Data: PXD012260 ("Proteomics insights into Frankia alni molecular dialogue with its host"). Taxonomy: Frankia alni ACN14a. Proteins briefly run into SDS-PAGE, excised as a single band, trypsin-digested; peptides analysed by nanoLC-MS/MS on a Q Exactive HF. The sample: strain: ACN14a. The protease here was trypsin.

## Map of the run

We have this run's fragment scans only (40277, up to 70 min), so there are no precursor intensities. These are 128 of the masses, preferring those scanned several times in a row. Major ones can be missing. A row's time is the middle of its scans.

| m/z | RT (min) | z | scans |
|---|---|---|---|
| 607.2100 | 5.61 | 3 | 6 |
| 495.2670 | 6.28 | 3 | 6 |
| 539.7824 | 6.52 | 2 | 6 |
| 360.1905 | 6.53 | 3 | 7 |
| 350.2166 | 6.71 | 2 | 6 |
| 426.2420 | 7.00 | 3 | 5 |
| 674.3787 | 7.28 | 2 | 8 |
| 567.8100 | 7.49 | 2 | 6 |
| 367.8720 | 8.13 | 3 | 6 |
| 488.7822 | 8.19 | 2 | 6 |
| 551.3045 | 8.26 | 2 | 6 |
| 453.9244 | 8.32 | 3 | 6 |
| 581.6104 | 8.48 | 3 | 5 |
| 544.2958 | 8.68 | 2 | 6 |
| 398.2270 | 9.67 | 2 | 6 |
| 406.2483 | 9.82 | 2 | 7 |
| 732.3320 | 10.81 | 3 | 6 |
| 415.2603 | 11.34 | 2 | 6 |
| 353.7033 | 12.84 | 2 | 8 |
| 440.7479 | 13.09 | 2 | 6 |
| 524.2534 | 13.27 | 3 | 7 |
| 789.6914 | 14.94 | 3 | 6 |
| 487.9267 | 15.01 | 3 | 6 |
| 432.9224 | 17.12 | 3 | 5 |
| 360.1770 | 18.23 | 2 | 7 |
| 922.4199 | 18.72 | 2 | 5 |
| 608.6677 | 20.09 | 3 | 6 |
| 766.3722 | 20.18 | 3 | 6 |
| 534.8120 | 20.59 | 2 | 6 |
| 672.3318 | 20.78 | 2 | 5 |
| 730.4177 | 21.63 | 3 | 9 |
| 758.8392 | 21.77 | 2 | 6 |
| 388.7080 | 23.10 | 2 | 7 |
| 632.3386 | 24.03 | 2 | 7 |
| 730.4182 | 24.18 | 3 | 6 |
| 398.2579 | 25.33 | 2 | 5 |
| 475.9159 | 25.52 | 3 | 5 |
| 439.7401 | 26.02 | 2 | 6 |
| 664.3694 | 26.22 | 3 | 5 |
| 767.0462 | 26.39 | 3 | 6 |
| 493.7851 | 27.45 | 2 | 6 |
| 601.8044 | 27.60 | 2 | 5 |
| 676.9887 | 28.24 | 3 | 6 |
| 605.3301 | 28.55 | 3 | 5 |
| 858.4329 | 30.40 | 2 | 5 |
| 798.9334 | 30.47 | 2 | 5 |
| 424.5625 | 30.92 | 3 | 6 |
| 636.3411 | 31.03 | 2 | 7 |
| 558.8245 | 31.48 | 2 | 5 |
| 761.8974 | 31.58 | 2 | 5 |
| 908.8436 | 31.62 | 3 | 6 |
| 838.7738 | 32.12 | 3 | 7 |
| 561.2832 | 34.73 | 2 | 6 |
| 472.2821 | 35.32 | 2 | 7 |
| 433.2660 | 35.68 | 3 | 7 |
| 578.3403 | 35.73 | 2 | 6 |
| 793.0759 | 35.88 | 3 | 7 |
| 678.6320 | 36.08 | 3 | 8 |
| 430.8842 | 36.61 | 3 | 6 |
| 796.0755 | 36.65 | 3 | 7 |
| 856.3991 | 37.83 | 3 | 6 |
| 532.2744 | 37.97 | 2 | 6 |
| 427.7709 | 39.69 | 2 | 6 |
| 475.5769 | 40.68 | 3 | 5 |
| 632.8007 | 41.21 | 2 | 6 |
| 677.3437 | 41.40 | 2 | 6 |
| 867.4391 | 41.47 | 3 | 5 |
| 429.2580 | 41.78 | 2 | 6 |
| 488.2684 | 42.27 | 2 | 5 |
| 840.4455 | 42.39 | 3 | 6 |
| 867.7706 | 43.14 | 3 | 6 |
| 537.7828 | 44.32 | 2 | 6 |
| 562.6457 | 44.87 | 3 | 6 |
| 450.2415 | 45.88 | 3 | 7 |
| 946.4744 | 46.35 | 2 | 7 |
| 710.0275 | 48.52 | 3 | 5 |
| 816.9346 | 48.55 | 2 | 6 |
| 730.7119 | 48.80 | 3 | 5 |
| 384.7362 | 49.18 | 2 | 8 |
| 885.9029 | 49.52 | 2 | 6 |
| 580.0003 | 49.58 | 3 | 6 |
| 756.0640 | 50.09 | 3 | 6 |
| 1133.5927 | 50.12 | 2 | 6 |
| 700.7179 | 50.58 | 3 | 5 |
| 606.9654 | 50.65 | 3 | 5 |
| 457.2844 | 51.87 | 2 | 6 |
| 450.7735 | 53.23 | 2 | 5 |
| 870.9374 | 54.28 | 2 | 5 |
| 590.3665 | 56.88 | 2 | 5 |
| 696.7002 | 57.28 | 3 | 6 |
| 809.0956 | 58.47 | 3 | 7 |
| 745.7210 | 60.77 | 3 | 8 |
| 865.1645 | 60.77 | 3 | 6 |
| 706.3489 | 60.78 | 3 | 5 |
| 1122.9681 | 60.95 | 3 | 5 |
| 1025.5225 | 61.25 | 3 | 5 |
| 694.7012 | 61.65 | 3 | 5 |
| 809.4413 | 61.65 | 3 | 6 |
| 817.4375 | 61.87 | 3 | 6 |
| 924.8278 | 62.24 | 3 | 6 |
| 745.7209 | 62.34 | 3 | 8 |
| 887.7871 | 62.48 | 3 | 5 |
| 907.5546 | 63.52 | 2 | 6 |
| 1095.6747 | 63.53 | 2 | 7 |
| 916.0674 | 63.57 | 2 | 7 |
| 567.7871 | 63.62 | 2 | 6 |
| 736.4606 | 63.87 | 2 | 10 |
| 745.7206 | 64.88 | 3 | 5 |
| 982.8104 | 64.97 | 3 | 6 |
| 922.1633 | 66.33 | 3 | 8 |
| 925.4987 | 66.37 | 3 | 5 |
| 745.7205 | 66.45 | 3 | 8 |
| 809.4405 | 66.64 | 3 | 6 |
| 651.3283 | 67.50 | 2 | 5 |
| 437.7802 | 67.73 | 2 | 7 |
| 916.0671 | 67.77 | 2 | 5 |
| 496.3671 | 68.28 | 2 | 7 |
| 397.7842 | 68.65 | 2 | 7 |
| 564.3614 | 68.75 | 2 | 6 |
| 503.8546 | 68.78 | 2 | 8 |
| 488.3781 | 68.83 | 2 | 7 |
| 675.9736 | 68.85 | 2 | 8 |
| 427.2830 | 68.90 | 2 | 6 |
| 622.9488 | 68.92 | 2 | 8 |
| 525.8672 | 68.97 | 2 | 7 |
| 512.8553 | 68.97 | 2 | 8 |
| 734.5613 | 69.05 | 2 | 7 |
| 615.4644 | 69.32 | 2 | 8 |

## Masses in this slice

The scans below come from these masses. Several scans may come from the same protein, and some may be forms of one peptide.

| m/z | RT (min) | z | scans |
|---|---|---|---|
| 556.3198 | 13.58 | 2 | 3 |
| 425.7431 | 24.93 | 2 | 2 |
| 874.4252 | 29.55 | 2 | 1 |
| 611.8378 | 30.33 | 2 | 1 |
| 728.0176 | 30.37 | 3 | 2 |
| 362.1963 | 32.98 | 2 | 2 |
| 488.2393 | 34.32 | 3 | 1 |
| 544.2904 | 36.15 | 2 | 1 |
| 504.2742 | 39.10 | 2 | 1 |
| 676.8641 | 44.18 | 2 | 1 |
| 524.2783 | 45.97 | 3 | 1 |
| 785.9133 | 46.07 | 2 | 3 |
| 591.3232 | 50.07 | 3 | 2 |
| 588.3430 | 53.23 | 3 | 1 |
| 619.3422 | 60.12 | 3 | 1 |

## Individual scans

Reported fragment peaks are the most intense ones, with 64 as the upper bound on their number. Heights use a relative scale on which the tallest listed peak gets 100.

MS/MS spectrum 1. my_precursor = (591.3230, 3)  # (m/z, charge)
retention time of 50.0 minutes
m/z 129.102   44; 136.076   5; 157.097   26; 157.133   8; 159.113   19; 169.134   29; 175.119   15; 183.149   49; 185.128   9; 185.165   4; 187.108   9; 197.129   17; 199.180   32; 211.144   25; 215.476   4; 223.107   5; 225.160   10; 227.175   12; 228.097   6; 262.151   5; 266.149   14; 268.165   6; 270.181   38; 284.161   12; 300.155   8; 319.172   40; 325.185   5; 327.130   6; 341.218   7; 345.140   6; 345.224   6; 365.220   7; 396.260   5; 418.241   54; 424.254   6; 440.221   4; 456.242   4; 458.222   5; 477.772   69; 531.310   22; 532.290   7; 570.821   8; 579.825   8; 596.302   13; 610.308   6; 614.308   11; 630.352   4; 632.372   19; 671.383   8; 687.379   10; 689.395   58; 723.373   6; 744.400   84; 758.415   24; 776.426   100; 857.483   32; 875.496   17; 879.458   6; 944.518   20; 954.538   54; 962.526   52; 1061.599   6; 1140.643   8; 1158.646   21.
Sequence: GVLADGTPVSVSGTLVGSR
ID confidence: very strong
Peak labels: 129.102 a2, 157.097 b2, 157.133 internal LA-CO, 159.113 internal VS-CO, 169.134 internal PV-CO, 175.119 y1, 185.128 internal LA, 187.108 internal VS, 197.129 internal PV, 262.151 y2, 266.149 internal PVS-H2O, 270.181 b3, 284.161 internal PVS, 300.155 internal LAD, 319.172 y3, 341.218 b4, 345.140 internal ADGT, 418.241 y4, 456.242 b5, 570.821 y12-H2O 2+, 579.825 y12 2+, 596.302 b7-H2O, 614.308 b7, 630.352 y13 2+, 632.372 y6, 671.383 y7-H2O, 689.395 y7, 758.415 y8-H2O, 776.426 y8, 857.483 y9-H2O, 875.496 y9, 879.458 b10-H2O, 944.518 y10-H2O, 962.526 y10, 1061.599 y11, 1140.643 y12-H2O, 1158.646 y12
Looks chimeric with: IIPLGGVGEIGR, charge 2, m/z 590.86; its peaks: 227.175 b2, 345.224 y3, 687.379 y7, 744.400 y8, 954.538 y10

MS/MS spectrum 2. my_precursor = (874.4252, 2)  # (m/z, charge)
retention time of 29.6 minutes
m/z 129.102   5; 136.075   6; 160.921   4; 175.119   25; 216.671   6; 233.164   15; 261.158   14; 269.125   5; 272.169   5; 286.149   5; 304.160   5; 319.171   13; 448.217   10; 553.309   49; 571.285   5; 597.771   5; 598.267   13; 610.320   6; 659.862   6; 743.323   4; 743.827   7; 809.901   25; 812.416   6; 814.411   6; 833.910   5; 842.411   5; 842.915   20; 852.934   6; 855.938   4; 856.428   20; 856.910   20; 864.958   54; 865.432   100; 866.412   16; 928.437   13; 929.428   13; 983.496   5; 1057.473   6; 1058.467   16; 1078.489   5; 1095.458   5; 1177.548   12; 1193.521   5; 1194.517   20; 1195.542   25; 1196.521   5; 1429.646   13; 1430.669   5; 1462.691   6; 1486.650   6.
Sequence: ERGVEVALETSEEGSR
ID confidence: very strong
Peak labels: 175.119 y1, 269.125 b2-NH3, 286.149 b2, 319.171 y3, 448.217 y4, 571.285 b5, 809.901 y15 2+, 865.432 p-H2O 2+, 983.496 b9, 1078.489 y10, 1177.548 y11, 1429.646 b13, 1462.691 y14

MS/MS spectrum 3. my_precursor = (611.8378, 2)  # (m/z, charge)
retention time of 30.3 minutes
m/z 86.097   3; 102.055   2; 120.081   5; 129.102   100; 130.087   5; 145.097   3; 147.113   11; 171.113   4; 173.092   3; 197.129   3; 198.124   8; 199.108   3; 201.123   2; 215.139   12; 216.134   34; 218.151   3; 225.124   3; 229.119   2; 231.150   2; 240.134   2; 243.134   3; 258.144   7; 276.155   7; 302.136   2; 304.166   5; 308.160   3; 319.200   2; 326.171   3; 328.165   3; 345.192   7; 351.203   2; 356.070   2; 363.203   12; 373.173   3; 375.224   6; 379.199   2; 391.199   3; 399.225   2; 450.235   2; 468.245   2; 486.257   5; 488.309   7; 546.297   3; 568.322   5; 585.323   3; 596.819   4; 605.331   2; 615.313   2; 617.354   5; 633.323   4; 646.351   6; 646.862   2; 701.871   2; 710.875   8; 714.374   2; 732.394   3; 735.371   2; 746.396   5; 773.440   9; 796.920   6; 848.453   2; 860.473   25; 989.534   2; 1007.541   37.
Sequence: SKFSGVELVEK
ID confidence: very strong
Peak labels: 86.097 L/I immonium, 102.055 E immonium, 120.081 F immonium, 129.102 y1-H2O, 130.087 y1-NH3, 147.113 y1, 198.124 b2-H2O, 199.108 b2-NH3, 201.123 internal VE-CO, 215.139 internal EL-CO, 216.134 b2, 225.124 internal EL-H2O, 229.119 internal VE, 243.134 internal EL, 258.144 y2-H2O, 276.155 y2, 345.192 b3-H2O, 363.203 b3, 373.173 internal SGVE, 375.224 y3, 391.199 internal FSGV, 399.225 internal GVEL, 450.235 b4, 488.309 y4, 568.322 y10 2+, 617.354 y5, 735.371 b7, 773.440 y7, 848.453 b8, 860.473 y8, 989.534 y9-H2O, 1007.541 y9

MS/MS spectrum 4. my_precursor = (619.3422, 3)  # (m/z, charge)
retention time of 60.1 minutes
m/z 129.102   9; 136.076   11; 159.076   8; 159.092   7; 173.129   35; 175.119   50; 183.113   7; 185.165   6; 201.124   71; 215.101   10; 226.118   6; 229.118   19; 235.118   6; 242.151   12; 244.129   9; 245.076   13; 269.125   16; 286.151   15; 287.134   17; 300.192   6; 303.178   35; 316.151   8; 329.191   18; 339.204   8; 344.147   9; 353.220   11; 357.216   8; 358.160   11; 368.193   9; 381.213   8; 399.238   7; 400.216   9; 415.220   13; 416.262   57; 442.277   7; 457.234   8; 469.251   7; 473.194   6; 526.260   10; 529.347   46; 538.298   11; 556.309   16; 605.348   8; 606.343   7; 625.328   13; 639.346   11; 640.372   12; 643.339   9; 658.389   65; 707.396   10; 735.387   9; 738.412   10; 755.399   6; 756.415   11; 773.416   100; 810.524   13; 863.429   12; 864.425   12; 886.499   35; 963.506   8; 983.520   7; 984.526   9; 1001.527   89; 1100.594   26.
Sequence: ASQLGVSLVDLDELLQR
ID confidence: very strong
Peak labels: 159.076 b2, 173.129 internal SL-CO, 175.119 y1, 183.113 internal SL-H2O, 201.124 internal SL, 215.101 internal VD, 226.118 internal GVS-H2O, 229.118 internal DL, 242.151 internal QL, 244.129 internal GVS, 245.076 internal DE, 269.125 b3-H2O, 286.151 y2-NH3, 287.134 b3, 300.192 internal VSL, 303.178 y2, 344.147 internal DLD, 357.216 internal LGVS, 358.160 internal LDE, 399.238 y3-NH3, 400.216 b4, 415.220 internal SLVD, 416.262 y3, 529.347 y4, 538.298 b6-H2O, 556.309 b6, 625.328 b7-H2O, 640.372 y5-H2O, 643.339 b7, 658.389 y5, 738.412 b8-H2O, 755.399 y6-H2O, 773.416 y6, 886.499 y7, 983.520 y8-H2O, 1001.527 y8, 1100.594 y9

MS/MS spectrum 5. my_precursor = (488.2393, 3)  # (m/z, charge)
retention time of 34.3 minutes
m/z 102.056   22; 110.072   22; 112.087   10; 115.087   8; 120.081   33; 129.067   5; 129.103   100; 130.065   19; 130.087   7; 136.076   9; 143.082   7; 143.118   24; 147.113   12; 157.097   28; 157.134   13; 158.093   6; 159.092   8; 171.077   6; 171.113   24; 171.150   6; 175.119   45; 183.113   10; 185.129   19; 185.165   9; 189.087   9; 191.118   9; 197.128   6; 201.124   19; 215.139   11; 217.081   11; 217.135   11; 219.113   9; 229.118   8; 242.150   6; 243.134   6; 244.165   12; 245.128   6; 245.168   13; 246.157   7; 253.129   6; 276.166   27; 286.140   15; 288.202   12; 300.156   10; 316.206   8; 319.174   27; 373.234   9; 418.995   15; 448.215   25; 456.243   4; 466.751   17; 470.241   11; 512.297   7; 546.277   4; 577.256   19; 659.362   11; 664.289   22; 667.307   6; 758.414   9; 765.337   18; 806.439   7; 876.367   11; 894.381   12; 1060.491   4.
Compared with scan 2, the neutral mass is about 285.14 Da lighter. Recurring here: that scan's y1, y3 and y4. Shifted by that mass: that scan's b5 to 286.140 (b3 here).
Sequence: GVEVALETSEEGSR
ID confidence: very strong
Peak labels: 102.056 E immonium, 112.087 R-NH3 immonium, 129.103 a2, 157.097 b2, 158.093 y1-NH3, 175.119 y1, 286.140 b3, 300.156 internal EVA, 319.174 y3, 448.215 y4, 456.243 b5, 577.256 y5, 664.289 y6, 765.337 y7, 876.367 y8-H2O, 894.381 y8, 1060.491 y10-H2O

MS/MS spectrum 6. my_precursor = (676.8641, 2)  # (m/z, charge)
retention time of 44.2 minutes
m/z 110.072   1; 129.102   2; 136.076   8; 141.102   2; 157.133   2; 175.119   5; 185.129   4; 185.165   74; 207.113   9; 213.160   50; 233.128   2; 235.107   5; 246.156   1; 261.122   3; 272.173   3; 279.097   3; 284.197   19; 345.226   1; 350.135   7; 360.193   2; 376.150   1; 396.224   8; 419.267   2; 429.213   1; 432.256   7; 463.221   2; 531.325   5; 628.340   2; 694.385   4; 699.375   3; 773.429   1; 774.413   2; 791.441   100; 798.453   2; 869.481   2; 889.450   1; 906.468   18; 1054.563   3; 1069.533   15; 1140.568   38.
Sequence: VIAYDPYVSVAR
ID confidence: very strong
Peak labels: 136.076 Y immonium, 157.133 internal IA-CO, 175.119 y1, 185.129 internal IA, 185.165 a2, 207.113 internal AY-CO, 213.160 b2, 233.128 internal PY-CO, 235.107 internal AY, 246.156 y2, 261.122 internal PY, 279.097 internal YD, 284.197 b3, 345.226 y3, 350.135 internal AYD, 360.193 internal PYV, 376.150 internal YDP, 396.224 y7 2+, 432.256 y4, 463.221 internal IAYD, 531.325 y5, 694.385 y6, 773.429 y7-H2O, 774.413 y7-NH3, 791.441 y7, 889.450 y8-NH3, 906.468 y8, 1069.533 y9, 1140.568 y10

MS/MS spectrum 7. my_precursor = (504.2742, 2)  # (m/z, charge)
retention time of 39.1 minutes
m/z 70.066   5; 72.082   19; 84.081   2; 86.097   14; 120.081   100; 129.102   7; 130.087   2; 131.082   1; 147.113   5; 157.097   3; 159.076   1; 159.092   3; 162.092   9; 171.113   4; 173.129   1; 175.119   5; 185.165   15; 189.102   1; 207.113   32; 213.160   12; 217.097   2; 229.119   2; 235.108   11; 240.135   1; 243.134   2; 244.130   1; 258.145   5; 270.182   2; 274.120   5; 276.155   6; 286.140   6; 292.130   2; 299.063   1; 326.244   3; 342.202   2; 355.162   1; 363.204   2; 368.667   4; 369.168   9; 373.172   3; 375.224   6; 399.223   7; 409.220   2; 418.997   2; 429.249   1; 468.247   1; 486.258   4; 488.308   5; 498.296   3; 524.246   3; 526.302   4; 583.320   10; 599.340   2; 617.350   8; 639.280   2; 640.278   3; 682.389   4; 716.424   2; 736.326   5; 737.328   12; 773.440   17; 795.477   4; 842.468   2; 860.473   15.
Relative to scan 3, the neutral mass is about 215.13 Da lighter. The peaks in common include scan 3's y1, y2, y3, y4, y5, y7 and y8. Shifted by that mass: that scan's b4 to 235.108 (b2 here).
Sequence: FSGVELVEK
ID confidence: very strong
Peak labels: 72.082 V immonium, 84.081 K-NH3 immonium, 86.097 L/I immonium, 120.081 F immonium, 129.102 y1-H2O, 130.087 y1-NH3, 147.113 y1, 157.097 internal GV, 207.113 a2, 217.097 b2-H2O, 229.119 internal VE, 235.108 b2, 243.134 internal EL, 244.130 internal SGV, 258.145 y2-H2O, 274.120 b3-H2O, 276.155 y2, 286.140 internal GVE, 292.130 b3, 342.202 internal VEL, 373.172 internal SGVE, 375.224 y3, 399.223 internal GVEL, 488.308 y4, 599.340 y5-H2O, 617.350 y5, 716.424 y6, 773.440 y7, 842.468 y8-H2O, 860.473 y8
Looks chimeric with: LVLVGPPGAGK, charge 2, m/z 504.32; its peaks: 213.160 b2, 326.244 b3, 429.249 y5, 526.302 y6, 583.320 y7, 682.389 y8, 795.477 y9

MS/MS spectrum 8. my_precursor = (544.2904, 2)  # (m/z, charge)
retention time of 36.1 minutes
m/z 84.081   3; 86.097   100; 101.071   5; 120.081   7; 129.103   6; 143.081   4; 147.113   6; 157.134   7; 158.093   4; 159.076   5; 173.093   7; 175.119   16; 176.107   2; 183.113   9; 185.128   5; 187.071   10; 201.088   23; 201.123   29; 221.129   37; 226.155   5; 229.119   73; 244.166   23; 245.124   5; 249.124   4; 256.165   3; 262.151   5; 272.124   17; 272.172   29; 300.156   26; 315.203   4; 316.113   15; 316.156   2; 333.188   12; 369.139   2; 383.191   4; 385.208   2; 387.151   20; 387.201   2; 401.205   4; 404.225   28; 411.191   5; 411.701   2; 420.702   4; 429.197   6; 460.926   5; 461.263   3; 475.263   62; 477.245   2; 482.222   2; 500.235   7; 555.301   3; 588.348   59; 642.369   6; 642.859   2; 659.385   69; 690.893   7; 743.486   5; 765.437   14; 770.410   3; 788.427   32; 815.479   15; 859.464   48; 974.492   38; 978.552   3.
Sequence: IDAEALAAASR
ID confidence: very strong
Peak labels: 86.097 L/I immonium, 143.081 internal AA, 157.134 internal AL-CO, 158.093 y1-NH3, 159.076 internal AS, 173.093 internal AE-CO, 175.119 y1, 185.128 internal AL, 187.071 internal DA, 201.088 internal AE, 201.123 a2, 229.119 b2, 245.124 y2-NH3, 256.165 internal ALA, 262.151 y2, 272.124 internal AEA, 300.156 b3, 316.113 internal DAE, 333.188 y3, 385.208 internal AEAL, 387.151 internal DAEA, 387.201 y4-NH3, 401.205 a4, 404.225 y4, 411.191 b4-H2O, 429.197 b4, 475.263 y5, 482.222 b5-H2O, 500.235 b5, 588.348 y6, 659.385 y7, 770.410 y8-H2O, 788.427 y8, 859.464 y9, 974.492 y10

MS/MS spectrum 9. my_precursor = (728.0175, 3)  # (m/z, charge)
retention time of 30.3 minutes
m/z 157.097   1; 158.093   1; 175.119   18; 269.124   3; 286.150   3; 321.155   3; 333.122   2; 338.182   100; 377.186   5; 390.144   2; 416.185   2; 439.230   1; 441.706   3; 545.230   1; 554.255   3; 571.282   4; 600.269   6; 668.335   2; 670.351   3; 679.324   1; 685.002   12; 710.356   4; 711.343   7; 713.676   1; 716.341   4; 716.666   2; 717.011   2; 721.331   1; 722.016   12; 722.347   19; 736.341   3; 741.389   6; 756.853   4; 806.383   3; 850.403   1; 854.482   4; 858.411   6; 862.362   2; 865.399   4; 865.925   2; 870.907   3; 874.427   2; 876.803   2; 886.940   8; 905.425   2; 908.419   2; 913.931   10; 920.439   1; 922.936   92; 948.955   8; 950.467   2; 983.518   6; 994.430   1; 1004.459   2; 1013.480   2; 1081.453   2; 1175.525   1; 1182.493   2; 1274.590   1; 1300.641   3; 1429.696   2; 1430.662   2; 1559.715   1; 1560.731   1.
Relative to scan 2, this peptide measures about 434.19 Da heavier. Recurring here: scan 2's b2, b5, b9 and y1.
Sequence: ERGVEVALETSEEGSRDYR
ID confidence: very strong
Peak labels: 157.097 internal GV, 158.093 y1-NH3, 175.119 y1, 269.124 b2-NH3, 286.150 b2, 321.155 y2-NH3, 338.182 y2, 377.186 y6 2+, 441.706 y7 2+, 554.255 b5-NH3, 571.282 b5, 600.269 y10 2+, 670.351 b6, 679.324 y5-NH3, 685.002 y18 3+, 721.331 y12 2+, 722.016 p-H2O 3+, 722.347 p-NH3 3+, 736.341 y6-NH3, 741.389 b7, 756.853 y13 2+, 806.383 y14 2+, 854.482 b8, 870.907 y15 2+, 913.931 b17-H2O 2+, 920.439 y16 2+, 922.936 b17 2+, 948.955 y17 2+, 983.518 b9, 994.430 y8-NH3, 1004.459 b18 2+, 1081.453 y9-NH3, 1182.493 y10-NH3, 1300.641 b12, 1429.696 b13

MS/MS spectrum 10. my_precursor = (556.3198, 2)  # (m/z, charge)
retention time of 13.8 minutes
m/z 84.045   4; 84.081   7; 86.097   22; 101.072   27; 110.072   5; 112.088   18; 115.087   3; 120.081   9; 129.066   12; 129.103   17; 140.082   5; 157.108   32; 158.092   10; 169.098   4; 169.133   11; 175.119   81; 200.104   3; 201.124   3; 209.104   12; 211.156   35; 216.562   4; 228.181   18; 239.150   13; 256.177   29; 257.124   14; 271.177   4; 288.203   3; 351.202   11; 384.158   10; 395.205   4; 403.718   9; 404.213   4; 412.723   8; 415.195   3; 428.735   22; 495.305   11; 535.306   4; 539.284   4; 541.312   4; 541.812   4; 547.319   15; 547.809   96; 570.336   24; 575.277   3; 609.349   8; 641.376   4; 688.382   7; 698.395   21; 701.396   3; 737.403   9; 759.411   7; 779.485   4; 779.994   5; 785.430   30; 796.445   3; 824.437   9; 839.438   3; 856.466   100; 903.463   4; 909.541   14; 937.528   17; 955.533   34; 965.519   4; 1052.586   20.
Sequence: RVPAANQSLR
ID confidence: very strong
Peak labels: 84.045 Q-NH3 immonium, 86.097 L/I immonium, 101.072 Q immonium, 112.088 R-NH3 immonium, 157.108 y1-H2O, 158.092 y1-NH3, 169.098 internal PA, 175.119 y1, 201.124 internal SL, 228.181 a2, 239.150 b2-NH3, 256.177 b2, 257.124 internal AAN, 271.177 y2-NH3, 288.203 y2, 403.718 b8-H2O 2+, 404.213 b8-NH3 2+, 412.723 b8 2+, 428.735 y8 2+, 495.305 b5, 547.319 p-H2O 2+, 547.809 p-NH3 2+, 609.349 b6, 737.403 b7, 759.411 y7, 796.445 a8, 824.437 b8, 839.438 y8-NH3, 856.466 y8, 937.528 b9, 955.533 y9

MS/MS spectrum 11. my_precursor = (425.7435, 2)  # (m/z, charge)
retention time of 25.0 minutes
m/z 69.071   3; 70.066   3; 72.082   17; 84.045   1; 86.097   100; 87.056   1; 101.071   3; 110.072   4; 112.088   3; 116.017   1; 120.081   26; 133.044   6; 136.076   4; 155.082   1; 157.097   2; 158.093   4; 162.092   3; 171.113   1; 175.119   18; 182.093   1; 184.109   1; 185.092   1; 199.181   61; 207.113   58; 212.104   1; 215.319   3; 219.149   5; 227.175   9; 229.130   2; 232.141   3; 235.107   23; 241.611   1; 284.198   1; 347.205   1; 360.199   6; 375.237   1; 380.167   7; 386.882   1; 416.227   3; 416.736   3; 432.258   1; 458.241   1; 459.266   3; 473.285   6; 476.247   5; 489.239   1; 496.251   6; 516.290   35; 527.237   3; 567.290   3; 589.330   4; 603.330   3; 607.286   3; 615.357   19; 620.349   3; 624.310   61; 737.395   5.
Sequence: IIGASYAR
ID confidence: very strong
Peak labels: 86.097 L/I immonium, 112.088 R-NH3 immonium, 136.076 Y immonium, 158.093 y1-NH3, 171.113 internal IG, 175.119 y1, 199.181 a2, 207.113 internal YA-CO, 227.175 b2, 229.130 y2-NH3, 235.107 internal YA, 284.198 b3, 360.199 y7-H2O 2+, 416.736 p-H2O 2+, 496.251 y4, 567.290 y5, 607.286 y6-NH3, 624.310 y6, 737.395 y7

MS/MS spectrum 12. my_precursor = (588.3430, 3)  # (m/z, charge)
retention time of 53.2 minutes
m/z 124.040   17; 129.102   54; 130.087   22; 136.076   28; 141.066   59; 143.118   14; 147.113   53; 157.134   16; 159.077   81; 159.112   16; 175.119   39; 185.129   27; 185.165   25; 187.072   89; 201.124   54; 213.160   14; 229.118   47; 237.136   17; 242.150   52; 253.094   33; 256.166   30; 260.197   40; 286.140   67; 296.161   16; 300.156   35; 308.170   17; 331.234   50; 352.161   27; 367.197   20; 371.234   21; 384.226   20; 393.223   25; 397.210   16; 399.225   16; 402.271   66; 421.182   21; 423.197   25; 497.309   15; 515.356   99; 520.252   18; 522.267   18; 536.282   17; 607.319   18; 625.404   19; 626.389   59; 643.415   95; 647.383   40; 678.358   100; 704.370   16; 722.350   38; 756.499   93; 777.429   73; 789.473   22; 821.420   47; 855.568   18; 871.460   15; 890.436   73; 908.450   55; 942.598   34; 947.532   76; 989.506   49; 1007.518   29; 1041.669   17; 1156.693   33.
Sequence: GEIAVHDVSVLQLAALK
ID confidence: very strong
Peak labels: 129.102 y1-H2O, 130.087 y1-NH3, 147.113 y1, 157.134 internal IA-CO, 159.077 a2, 185.129 internal IA, 185.165 internal VL-CO, 187.072 b2, 213.160 internal VL, 237.136 internal VH, 242.150 internal LQ, 253.094 internal HD, 256.166 internal LAA, 260.197 y2, 300.156 b3, 308.170 internal AVH, 331.234 y3, 352.161 internal VHD, 384.226 internal QLAA, 402.271 y4, 423.197 internal AVHD, 515.356 y5, 607.319 b6, 626.389 y6-NH3, 643.415 y6, 647.383 y12 2+, 722.350 b7, 756.499 y7, 821.420 b8, 855.568 y8, 890.436 b9-H2O, 908.450 b9, 942.598 y9, 989.506 b10-H2O, 1007.518 b10, 1041.669 y10, 1156.693 y11

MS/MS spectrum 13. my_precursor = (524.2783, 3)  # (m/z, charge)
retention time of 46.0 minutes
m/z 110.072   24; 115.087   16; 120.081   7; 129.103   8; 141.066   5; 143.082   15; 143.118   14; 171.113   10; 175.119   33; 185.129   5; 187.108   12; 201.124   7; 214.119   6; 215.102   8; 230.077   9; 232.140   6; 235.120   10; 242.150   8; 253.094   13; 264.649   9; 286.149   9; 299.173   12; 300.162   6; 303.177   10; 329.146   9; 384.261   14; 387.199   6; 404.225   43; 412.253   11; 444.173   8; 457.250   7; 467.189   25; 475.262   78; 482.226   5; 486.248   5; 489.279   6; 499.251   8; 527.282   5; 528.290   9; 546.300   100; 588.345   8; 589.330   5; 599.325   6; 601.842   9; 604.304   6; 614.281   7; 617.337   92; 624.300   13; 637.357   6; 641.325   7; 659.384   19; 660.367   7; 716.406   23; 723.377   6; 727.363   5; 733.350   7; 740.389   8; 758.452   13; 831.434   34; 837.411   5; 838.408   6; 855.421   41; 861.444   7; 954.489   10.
Sequence: AGIGLDNVDVAAATQR
ID confidence: very strong
Peak labels: 115.087 internal AA-CO, 143.082 internal AA, 143.118 internal GI-CO, 171.113 internal GI, 175.119 y1, 187.108 internal VD-CO, 214.119 internal NV, 215.102 internal VD, 230.077 internal DN, 242.150 b3, 264.649 y5-H2O 2+, 286.149 y2-NH3, 299.173 b4, 303.177 y2, 329.146 internal DNV, 384.261 a5, 387.199 y3-NH3, 404.225 y3, 412.253 b5, 444.173 internal DNVD, 457.250 y4-H2O, 475.262 y4, 527.282 b6, 528.290 y5-H2O, 546.300 y5, 599.325 y6-H2O, 617.337 y6, 624.300 b7-NH3, 641.325 b7, 716.406 y7, 740.389 b8, 831.434 y8, 837.411 b9-H2O, 855.421 b9, 954.489 b10

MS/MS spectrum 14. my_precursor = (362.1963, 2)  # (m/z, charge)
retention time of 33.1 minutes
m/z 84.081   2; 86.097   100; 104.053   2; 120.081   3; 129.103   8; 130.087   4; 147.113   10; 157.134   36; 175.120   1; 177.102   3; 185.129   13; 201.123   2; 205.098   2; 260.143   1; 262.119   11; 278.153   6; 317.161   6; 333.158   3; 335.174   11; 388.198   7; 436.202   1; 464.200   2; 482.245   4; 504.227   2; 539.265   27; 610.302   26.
Sequence: LAGFGMK
ID confidence: very strong
Peak labels: 84.081 K-NH3 immonium, 86.097 L/I immonium, 104.053 M immonium, 120.081 F immonium, 129.103 y1-H2O, 130.087 y1-NH3, 147.113 y1, 157.134 a2, 177.102 internal GF-CO, 185.129 b2, 205.098 internal GF, 260.143 y2-H2O, 262.119 internal GFG, 278.153 y2, 333.158 internal AGFG, 335.174 y3, 482.245 y4, 539.265 y5, 610.302 y6

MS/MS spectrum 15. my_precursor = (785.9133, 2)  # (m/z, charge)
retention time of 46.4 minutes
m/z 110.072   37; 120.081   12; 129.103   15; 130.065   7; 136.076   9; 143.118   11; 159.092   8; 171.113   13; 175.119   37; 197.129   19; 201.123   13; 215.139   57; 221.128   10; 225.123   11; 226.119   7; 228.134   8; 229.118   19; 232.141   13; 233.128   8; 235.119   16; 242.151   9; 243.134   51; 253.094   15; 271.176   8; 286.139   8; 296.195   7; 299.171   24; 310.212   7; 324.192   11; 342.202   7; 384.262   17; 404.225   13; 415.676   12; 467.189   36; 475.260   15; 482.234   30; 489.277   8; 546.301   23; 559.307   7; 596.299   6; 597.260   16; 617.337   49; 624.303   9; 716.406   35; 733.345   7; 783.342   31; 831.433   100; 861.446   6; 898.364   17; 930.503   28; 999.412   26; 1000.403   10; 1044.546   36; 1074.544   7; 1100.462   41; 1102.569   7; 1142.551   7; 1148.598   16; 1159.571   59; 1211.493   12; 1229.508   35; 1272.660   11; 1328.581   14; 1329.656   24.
Same neutral mass as scan 13, at another charge and at about the same time. Shared peaks include that scan's b4, y1, y3, y4, y5, y6, y7 and y8.
Sequence: AGIGLDNVDVAAATQR
ID confidence: very strong
Peak labels: 175.119 y1, 228.134 internal GIG, 242.151 b3, 271.176 a4, 286.139 internal GLD, 299.171 b4, 404.225 y3, 475.260 y4, 546.301 y5, 617.337 y6, 624.303 b7-NH3, 716.406 y7, 831.433 y8, 930.503 y9, 1044.546 y10, 1142.551 y11-NH3, 1159.571 y11, 1272.660 y12
Looks chimeric with: ELVETTDWDSYGR, charge 2, m/z 785.85; its peaks: 232.141 y2, 243.134 b2, 342.202 b3, 482.234 y4, 597.260 y5, 783.342 y6, 898.364 y7, 999.412 y8, 1100.462 y9, 1229.508 y10, 1328.581 y11

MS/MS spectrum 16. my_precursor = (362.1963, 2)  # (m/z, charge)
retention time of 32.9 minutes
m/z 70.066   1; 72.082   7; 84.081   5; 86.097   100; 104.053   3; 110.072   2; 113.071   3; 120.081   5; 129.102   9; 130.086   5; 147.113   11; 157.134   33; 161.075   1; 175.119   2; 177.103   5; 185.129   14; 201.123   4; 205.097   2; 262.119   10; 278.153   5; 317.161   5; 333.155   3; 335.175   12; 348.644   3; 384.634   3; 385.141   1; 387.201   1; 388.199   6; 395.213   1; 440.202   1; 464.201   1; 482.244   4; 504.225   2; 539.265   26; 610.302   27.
Same precursor as scan 14 and at about the same time. Recurring here: that scan's b2, y1, y2, y3, y4, y5 and y6.
Sequence: LAGFGMK
ID confidence: very strong
Peak labels: 84.081 K-NH3 immonium, 86.097 L/I immonium, 104.053 M immonium, 120.081 F immonium, 129.102 y1-H2O, 130.086 y1-NH3, 147.113 y1, 157.134 a2, 177.103 internal GF-CO, 185.129 b2, 205.097 internal GF, 262.119 internal GFG, 278.153 y2, 333.155 internal AGFG, 335.175 y3, 482.244 y4, 539.265 y5, 610.302 y6

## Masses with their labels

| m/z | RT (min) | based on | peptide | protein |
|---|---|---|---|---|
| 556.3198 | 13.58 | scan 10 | RVPAANQSLR | serA |
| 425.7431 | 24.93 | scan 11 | IIGASYAR | serA |
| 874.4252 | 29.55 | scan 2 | ERGVEVALETSEEGSR | serA |
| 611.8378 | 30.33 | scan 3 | SKFSGVELVEK | serA |
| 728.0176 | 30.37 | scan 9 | ERGVEVALETSEEGSRDYR | serA |
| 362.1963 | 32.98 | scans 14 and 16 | LAGFGMK | serA |
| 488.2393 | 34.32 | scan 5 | GVEVALETSEEGSR | serA |
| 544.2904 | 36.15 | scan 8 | IDAEALAAASR | serA |
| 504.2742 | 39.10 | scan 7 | FSGVELVEK | serA |
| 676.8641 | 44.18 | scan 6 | VIAYDPYVSVAR | serA |
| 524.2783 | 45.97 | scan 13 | AGIGLDNVDVAAATQR | serA |
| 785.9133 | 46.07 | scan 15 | AGIGLDNVDVAAATQR | serA |
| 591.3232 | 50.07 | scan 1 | GVLADGTPVSVSGTLVGSR | serA |
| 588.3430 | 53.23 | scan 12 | GEIAVHDVSVLQLAALK | serA |
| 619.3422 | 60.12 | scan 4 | ASQLGVSLVDLDELLQR | serA |

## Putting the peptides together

- Scans 1, 2, 3, 4, 5, 6, 7, 8, 9, 10, 11, 12, 13, 14, 15 and 16: 14 peptides of D-3-phosphoglycerate dehydrogenase (serA, Q0RDI9). These scans cover residues 53-63, 70-85, 114-123, 130-140, 158-193, 353-369, 391-409, 416-434 and 516-523 of its 530 residues.